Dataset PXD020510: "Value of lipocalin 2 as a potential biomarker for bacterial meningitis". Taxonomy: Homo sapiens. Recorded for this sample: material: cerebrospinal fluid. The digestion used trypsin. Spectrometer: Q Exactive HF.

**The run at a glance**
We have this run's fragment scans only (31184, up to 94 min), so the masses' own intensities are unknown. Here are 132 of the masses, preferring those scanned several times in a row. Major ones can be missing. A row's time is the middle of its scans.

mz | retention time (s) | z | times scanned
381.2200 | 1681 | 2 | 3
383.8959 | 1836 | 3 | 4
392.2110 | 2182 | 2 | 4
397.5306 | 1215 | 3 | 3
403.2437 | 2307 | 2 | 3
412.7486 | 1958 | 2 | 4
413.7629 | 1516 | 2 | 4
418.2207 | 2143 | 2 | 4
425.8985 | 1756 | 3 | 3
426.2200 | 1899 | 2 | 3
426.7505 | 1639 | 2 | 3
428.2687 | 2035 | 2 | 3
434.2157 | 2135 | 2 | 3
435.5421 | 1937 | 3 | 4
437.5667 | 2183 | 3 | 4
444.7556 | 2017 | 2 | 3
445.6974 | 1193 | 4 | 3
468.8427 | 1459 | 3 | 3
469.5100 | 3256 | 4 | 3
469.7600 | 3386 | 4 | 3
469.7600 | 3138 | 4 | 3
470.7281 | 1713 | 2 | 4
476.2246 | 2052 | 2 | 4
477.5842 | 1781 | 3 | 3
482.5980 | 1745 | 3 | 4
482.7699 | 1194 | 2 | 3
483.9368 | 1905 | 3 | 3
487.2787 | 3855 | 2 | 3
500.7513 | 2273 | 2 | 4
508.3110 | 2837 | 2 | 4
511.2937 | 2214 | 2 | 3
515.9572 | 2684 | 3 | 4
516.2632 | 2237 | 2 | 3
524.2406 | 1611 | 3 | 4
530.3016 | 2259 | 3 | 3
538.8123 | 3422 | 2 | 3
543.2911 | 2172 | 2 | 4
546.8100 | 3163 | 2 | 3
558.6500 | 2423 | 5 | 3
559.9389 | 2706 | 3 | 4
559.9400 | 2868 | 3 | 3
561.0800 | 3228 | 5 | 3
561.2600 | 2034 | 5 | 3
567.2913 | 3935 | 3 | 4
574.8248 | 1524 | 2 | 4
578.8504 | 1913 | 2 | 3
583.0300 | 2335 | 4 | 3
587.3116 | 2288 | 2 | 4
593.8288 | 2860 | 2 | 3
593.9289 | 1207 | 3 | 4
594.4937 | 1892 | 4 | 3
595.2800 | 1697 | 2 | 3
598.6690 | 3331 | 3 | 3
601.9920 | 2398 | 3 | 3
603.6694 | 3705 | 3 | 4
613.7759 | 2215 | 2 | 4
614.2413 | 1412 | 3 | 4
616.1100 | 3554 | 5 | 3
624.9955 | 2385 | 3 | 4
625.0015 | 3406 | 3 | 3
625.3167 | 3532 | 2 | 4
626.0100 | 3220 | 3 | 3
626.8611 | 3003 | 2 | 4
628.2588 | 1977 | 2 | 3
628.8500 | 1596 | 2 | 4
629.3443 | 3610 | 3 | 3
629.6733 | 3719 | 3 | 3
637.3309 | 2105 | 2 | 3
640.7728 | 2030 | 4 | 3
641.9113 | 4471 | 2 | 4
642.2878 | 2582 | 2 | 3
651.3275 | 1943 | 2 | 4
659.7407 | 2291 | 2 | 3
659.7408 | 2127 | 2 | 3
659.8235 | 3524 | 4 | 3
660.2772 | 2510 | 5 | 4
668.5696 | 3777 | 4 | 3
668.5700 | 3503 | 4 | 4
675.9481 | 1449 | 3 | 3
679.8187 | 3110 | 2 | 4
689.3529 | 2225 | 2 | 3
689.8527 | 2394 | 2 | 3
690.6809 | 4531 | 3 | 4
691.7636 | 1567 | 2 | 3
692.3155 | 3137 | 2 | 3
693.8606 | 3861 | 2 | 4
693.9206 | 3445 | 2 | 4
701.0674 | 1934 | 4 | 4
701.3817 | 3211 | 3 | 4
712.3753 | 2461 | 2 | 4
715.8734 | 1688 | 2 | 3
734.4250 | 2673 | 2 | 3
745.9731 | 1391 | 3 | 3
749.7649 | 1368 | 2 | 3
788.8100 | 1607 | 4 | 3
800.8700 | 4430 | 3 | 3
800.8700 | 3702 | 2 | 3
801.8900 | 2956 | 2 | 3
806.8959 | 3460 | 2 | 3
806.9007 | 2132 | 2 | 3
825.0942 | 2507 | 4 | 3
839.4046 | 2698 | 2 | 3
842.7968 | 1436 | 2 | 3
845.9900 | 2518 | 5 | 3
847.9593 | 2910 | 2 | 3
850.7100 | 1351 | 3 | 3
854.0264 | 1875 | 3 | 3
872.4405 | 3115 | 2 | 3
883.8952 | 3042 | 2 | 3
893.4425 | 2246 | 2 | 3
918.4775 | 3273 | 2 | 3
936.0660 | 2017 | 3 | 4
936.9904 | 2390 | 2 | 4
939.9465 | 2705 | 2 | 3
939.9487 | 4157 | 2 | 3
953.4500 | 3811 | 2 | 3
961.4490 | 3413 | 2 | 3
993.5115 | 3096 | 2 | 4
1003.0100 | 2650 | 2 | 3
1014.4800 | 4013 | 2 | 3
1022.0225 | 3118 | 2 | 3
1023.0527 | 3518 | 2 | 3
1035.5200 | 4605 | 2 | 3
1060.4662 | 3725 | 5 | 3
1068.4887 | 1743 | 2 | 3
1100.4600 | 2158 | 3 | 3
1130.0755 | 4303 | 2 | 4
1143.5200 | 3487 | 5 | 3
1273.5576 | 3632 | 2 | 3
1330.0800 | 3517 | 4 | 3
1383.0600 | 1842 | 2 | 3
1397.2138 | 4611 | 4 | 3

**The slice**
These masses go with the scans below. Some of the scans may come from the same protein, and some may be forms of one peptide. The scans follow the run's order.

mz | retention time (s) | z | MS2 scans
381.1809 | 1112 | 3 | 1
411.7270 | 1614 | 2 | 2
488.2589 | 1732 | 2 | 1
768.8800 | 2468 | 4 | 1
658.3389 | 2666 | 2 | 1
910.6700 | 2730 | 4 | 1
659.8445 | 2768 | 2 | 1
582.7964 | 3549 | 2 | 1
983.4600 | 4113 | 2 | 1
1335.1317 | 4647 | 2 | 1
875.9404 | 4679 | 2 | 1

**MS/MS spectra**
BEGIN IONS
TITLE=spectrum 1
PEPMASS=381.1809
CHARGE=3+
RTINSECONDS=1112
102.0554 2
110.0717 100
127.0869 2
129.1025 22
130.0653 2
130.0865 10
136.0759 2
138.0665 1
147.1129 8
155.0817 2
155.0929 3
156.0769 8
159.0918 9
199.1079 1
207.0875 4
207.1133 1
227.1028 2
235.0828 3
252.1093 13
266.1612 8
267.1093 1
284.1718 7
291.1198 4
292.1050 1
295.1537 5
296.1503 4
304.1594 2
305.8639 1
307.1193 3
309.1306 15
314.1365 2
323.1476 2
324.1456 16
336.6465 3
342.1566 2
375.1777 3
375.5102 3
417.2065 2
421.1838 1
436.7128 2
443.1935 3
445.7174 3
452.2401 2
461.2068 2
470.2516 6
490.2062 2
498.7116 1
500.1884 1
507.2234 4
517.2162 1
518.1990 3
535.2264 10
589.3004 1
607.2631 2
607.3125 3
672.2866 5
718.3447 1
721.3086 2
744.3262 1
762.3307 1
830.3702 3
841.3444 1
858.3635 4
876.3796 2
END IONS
Likeliest peptide: HNGPEHWHK 99%
Protein: Carbonic anhydrase 2 (CA2, P00918)
Explained peaks: 147.1129 [y1], 284.1718 [y2], 470.2516 [y3], 607.3125 [y4], 304.1594 [y4²⁺], 417.2065 [y6²⁺], 445.7174 [y7²⁺], 252.1093 [b2], 309.1306 [b3], 535.2264 [b5], 672.2866 [b6], 336.6465 [b6²⁺], 858.3635 [b7], 129.1025 [y1-H2O], 130.0865 [y1-NH3], 266.1612 [y2-H2O], 452.2401 [y3-H2O], 589.3004 [y4-H2O], 718.3447 [y5-H2O], 436.7128 [y7-H2O²⁺], 235.0828 [b2-NH3], 291.1198 [b3-H2O], 292.1050 [b3-NH3], 517.2162 [b5-H2O], 518.1990 [b5-NH3], 841.3444 [b7-NH3], 830.3702 [a7], 375.1777 [parent-H2O³⁺], 375.5102 [parent-NH3³⁺], 127.0869 [int GP-CO], 155.0817 [int GP], 199.1079 [int PE-CO], 227.1028 [int PE], 267.1093 [int EH], 296.1503 [int HW-CO], 324.1456 [int HW], 421.1838 [int GPEH], 461.2068 [int HWH], 102.0554 [imm E], 110.0717 [imm H], 159.0918 [imm W]

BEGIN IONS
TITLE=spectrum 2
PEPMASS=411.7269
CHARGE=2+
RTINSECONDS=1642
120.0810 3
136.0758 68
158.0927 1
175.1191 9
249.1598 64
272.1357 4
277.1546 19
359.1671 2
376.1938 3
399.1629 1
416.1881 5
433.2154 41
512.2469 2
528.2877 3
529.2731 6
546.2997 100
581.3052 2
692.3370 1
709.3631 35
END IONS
Likeliest peptide: IYLGSNR 99%
Protein: Immunoglobulin kappa variable 2D-28 (IGKV2D-28, P01615)
Explained peaks: 175.1191 [y1], 376.1938 [y3], 433.2154 [y4], 546.2997 [y5], 709.3631 [y6], 277.1546 [b2], 158.0927 [y1-NH3], 272.1357 [y2-NH3], 359.1671 [y3-NH3], 416.1881 [y4-NH3], 528.2877 [y5-H2O], 529.2731 [y5-NH3], 692.3370 [y6-NH3], 249.1598 [a2], 136.0758 [imm Y]

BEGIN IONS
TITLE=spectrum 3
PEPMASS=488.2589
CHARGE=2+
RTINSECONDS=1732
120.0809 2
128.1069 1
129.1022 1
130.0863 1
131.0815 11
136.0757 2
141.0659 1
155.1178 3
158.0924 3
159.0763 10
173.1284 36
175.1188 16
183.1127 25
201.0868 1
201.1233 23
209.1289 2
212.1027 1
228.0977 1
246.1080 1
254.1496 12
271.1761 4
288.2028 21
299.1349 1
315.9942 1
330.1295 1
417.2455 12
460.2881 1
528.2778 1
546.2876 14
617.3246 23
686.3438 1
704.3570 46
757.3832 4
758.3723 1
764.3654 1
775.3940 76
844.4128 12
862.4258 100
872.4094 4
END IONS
Likeliest peptide: ISASAEELR 99%
Protein: Apolipoprotein A-IV (APOA4, P06727)
Explained peaks: 175.1188 [y1], 288.2028 [y2], 417.2455 [y3], 546.2876 [y4], 617.3246 [y5], 704.3570 [y6], 775.3940 [y7], 862.4258 [y8], 201.1233 [b2], 158.0924 [y1-NH3], 271.1761 [y2-NH3], 528.2778 [y4-H2O], 686.3438 [y6-H2O], 757.3832 [y7-H2O], 758.3723 [y7-NH3], 844.4128 [y8-H2O], 183.1127 [b2-H2O], 254.1496 [b3-H2O], 173.1284 [a2], 131.0815 [int SA-CO], 141.0659 [int SA-H2O], 159.0763 [int SA], 201.0868 [int AE], 228.0977 [int SAS-H2O], 246.1080 [int SAS], 330.1295 [int AEE]

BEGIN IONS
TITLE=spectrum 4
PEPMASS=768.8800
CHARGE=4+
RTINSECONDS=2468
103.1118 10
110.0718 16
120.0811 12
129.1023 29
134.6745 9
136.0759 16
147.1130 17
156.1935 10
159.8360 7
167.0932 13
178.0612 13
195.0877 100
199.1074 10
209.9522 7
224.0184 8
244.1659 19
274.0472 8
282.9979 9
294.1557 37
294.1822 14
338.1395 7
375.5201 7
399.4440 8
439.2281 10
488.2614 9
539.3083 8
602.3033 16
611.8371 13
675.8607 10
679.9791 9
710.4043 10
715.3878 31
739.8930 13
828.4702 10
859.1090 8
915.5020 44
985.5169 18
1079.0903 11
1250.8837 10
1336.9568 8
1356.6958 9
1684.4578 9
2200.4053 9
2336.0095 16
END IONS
Likeliest peptide: GHVLFRPTVSQQQSCPTCSTSLLNGHFK 90%
Protein: Inter-alpha-trypsin inhibitor heavy chain H1 (ITIH1, P19827)
Explained peaks: 147.1130 [y1], 294.1822 [y2], 488.2614 [y4], 602.3033 [y5], 715.3878 [y6], 828.4702 [y7], 915.5020 [y8], 195.0877 [b2], 294.1557 [b3], 710.4043 [b6], 611.8371 [b11²⁺], 675.8607 [b12²⁺], 739.8930 [b13²⁺], 129.1023 [y1-H2O], 167.0932 [a2], 199.1074 [int PT], 110.0718 [imm H], 120.0811 [imm F]

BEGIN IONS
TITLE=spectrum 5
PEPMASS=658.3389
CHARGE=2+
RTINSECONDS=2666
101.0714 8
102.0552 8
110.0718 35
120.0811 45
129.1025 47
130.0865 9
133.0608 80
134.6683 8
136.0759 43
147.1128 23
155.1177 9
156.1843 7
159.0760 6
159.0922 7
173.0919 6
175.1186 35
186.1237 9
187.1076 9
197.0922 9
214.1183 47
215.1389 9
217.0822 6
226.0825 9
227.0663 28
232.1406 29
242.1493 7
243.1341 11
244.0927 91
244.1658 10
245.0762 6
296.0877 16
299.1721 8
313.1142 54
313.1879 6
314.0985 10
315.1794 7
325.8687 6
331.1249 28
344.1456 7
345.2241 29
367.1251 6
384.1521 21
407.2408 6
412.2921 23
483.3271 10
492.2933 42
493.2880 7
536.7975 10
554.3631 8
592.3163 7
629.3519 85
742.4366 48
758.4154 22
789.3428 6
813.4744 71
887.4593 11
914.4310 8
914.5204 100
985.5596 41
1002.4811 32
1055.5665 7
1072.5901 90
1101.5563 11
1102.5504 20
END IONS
Likeliest peptide: DQSATALHFLGR 99%
Protein: Angiotensinogen (AGT, P01019)
Explained peaks: 175.1186 [y1], 232.1406 [y2], 345.2241 [y3], 492.2933 [y4], 629.3519 [y5], 742.4366 [y6], 813.4744 [y7], 407.2408 [y7²⁺], 914.5204 [y8], 985.5596 [y9], 493.2880 [y9²⁺], 1072.5901 [y10], 536.7975 [y10²⁺], 244.0927 [b2], 331.1249 [b3], 1055.5665 [y10-NH3], 592.3163 [y11-NH3²⁺], 226.0825 [b2-H2O], 227.0663 [b2-NH3], 313.1142 [b3-H2O], 314.0985 [b3-NH3], 384.1521 [b4-H2O], 159.0760 [int SA], 173.0919 [int AT], 101.0714 [imm Q], 110.0718 [imm H], 120.0811 [imm F]

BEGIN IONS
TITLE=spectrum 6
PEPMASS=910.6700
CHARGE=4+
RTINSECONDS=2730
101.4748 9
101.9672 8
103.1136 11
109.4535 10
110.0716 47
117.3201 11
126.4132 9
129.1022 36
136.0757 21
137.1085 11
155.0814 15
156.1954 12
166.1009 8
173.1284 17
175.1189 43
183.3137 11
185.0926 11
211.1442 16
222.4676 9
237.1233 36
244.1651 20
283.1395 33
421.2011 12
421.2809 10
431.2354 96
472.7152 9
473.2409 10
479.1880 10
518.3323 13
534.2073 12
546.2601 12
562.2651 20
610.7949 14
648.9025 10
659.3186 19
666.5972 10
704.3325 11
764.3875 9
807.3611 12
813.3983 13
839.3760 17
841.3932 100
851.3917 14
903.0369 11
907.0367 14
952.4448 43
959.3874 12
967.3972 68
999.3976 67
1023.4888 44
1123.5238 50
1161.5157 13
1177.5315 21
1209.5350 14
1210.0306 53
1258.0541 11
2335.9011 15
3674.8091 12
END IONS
Likeliest peptide: DHSHGPPLPQGPPPLLPM[+15.9949]SCSSCQHATFGTN[+0.9840]GAQR 80% / DHSHGPPLPQGPPPLLP[+15.9949]MSCSSCQHATFGTN[+0.9840]GAQR 5% / another sequence or form 15%
The peaks do not settle the modification site.
Protein: Histidine-rich glycoprotein (HRG, P04196)
Explained peaks under the best match: 175.1189 [y1], 431.2354 [y4], 546.2601 [y5], 704.3325 [y7], 851.3917 [y8], 952.4448 [y9], 1023.4888 [y10], 807.3611 [y23³⁺], 534.2073 [b5], 841.3932 [b8], 421.2011 [b8²⁺], 1123.5238 [b11], 562.2651 [b11²⁺], 610.7949 [b12²⁺], 659.3186 [b13²⁺], 764.3875 [b15²⁺], 813.3983 [a8], 155.0814 [int GP], 211.1442 [int PL], 283.1395 [int PQG], 421.2809 [int PPLL], 518.3323 [int PPPLL], 110.0716 [imm H]

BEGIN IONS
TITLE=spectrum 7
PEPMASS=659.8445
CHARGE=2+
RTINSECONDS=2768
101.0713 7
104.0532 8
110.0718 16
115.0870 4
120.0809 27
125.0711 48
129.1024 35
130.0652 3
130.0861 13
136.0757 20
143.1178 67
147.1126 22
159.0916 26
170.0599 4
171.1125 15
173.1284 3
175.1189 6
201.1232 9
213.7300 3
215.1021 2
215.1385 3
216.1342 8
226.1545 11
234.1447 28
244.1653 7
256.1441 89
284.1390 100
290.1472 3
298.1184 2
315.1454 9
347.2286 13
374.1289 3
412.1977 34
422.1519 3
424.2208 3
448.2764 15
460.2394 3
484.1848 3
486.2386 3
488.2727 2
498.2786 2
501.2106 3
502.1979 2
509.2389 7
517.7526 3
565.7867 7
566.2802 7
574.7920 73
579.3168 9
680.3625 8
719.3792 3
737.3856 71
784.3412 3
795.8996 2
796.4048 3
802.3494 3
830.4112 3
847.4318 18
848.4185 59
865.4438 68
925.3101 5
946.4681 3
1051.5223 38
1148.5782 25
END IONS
Likeliest peptide: AVPWQGTMTLSK 99%
Protein: Cystatin-C (CST3, P01034)
Explained peaks: 147.1126 [y1], 234.1447 [y2], 347.2286 [y3], 448.2764 [y4], 579.3168 [y5], 680.3625 [y6], 737.3856 [y7], 865.4438 [y8], 1051.5223 [y9], 1148.5782 [y10], 574.7920 [y10²⁺], 171.1125 [b2], 129.1024 [y1-H2O], 130.0861 [y1-NH3], 216.1342 [y2-H2O], 719.3792 [y7-H2O], 847.4318 [y8-H2O], 848.4185 [y8-NH3], 424.2208 [y8-H2O²⁺], 517.7526 [y9-NH3²⁺], 565.7867 [y10-H2O²⁺], 566.2802 [y10-NH3²⁺], 143.1178 [a2], 173.1284 [int LS-CO], 201.1232 [int LS], 215.1385 [int TL], 256.1441 [int PW-CO], 284.1390 [int PW], 315.1454 [int WQ], 412.1977 [int PWQ], 101.0713 [imm Q], 104.0532 [imm M], 159.0916 [imm W]

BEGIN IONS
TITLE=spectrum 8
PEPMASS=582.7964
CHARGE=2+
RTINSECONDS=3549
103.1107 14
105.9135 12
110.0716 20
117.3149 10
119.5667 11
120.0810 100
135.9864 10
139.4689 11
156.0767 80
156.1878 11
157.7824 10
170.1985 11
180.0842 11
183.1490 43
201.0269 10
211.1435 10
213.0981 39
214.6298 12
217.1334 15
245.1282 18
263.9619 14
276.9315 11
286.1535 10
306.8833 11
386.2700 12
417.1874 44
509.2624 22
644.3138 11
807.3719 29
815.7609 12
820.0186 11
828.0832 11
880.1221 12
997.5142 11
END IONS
Likeliest peptide: FPLYNLGFGH 99%
Protein: Inter-alpha-trypsin inhibitor heavy chain H1 (ITIH1, P19827)
Explained peaks: 156.0767 [y1], 213.0981 [y2], 417.1874 [y4], 644.3138 [y6], 807.3719 [y7], 509.2624 [y9²⁺], 245.1282 [b2], 217.1334 [a2], 183.1490 [int PL-CO], 211.1435 [int PL], 110.0716 [imm H], 120.0810 [imm F]

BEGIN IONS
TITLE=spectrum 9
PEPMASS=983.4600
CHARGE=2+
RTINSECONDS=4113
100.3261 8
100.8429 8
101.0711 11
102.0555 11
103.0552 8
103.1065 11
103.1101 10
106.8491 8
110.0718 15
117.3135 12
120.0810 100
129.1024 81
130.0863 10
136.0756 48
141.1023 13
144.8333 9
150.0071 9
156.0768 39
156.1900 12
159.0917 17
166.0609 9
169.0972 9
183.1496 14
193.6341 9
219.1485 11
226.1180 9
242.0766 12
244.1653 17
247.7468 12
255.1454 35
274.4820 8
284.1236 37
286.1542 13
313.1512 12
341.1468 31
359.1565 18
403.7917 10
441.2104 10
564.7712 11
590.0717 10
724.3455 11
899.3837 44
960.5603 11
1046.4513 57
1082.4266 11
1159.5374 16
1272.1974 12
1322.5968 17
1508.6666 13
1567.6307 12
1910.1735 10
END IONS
Likeliest peptide: GDSVVWYLFSAGNEADVH 99%
Protein: Ceruloplasmin (CP, P00450)
Explained peaks: 156.0768 [y1], 255.1454 [y2], 441.2104 [y4], 899.3837 [y9], 1046.4513 [y10], 1159.5374 [y11], 1322.5968 [y12], 1508.6666 [y13], 359.1565 [b4], 242.0766 [b3-H2O], 341.1468 [b4-H2O], 286.1542 [int VW], 102.0555 [imm E], 110.0718 [imm H], 120.0810 [imm F], 136.0756 [imm Y], 159.0917 [imm W]

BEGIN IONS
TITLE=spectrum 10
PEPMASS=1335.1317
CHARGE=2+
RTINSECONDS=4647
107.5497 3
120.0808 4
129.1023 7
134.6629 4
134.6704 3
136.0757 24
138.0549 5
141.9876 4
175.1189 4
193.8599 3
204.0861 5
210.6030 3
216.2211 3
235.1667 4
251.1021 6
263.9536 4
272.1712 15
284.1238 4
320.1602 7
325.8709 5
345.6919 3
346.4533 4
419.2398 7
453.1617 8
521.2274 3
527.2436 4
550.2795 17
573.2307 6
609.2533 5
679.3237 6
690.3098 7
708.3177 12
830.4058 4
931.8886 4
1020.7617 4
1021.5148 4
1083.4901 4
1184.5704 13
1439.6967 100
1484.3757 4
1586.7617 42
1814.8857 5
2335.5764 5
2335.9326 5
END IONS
Likeliest peptide: GVYSSDVFDIFPGTYQTLEMFPR 99%
Protein: Ceruloplasmin (CP, P00450)
Explained peaks: 175.1189 [y1], 272.1712 [y2], 419.2398 [y3], 550.2795 [y4], 679.3237 [y5], 1021.5148 [y8], 1184.5704 [y9], 1439.6967 [y12], 1586.7617 [y13], 1814.8857 [y15], 320.1602 [b3], 609.2533 [b6], 708.3177 [b7], 1083.4901 [b10], 690.3098 [b7-H2O], 129.1023 [a2], 251.1021 [int YS], 453.1617 [int YSSD], 120.0808 [imm F], 136.0757 [imm Y]

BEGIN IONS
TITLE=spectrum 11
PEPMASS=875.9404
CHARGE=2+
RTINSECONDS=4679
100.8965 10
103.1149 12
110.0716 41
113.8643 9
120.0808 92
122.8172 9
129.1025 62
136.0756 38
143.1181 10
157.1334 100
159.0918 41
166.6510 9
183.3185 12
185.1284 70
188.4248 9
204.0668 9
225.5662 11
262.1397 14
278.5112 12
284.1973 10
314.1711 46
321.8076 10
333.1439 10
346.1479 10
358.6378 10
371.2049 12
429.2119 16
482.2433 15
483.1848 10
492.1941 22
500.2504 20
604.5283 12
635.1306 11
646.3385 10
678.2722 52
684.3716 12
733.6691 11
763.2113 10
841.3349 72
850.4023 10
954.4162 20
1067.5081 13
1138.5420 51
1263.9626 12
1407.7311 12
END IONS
Likeliest peptide: ALEWLALIYWDDDK 99%
Protein: Immunoglobulin heavy variable 2-5 (IGHV2-5, P01817)
Explained peaks: 262.1397 [y2], 492.1941 [y4], 678.2722 [y5], 841.3349 [y6], 954.4162 [y7], 1067.5081 [y8], 1138.5420 [y9], 185.1284 [b2], 314.1711 [b3], 500.2504 [b4], 684.3716 [b6], 129.1025 [y1-H2O], 482.2433 [b4-H2O], 157.1334 [a2], 371.2049 [int WLA], 429.2119 [int LEW], 136.0756 [imm Y], 159.0918 [imm W]

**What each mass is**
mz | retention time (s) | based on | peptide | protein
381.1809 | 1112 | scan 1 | HNGPEHWHK | CA2
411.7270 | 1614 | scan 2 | IYLGSNR | IGKV2D-28
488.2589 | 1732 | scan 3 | ISASAEELR | APOA4
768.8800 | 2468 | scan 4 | GHVLFRPTVSQQQSCPTCSTSLLNGHFK | ITIH1
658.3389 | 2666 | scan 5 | DQSATALHFLGR | AGT
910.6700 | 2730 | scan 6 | DHSHGPPLPQGPPPLLPM[+15.9949]SCSSCQHATFGTN[+0.9840]GAQR (site uncertain) | HRG
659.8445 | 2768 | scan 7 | AVPWQGTMTLSK | CST3
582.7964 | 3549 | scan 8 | FPLYNLGFGH | ITIH1
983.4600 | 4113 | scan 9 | GDSVVWYLFSAGNEADVH | CP
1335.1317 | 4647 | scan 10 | GVYSSDVFDIFPGTYQTLEMFPR | CP
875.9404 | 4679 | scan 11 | ALEWLALIYWDDDK | IGHV2-5

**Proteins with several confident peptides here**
- Scans 4 and 8: 2 peptides of Inter-alpha-trypsin inhibitor heavy chain H1 (ITIH1, P19827). These scans cover residues 230-257 and 428-437 of its 911 residues.
- Scans 9 and 10: 2 peptides of Ceruloplasmin (CP, P00450). These scans cover residues 639-656 and 1009-1031 of its 1065 residues.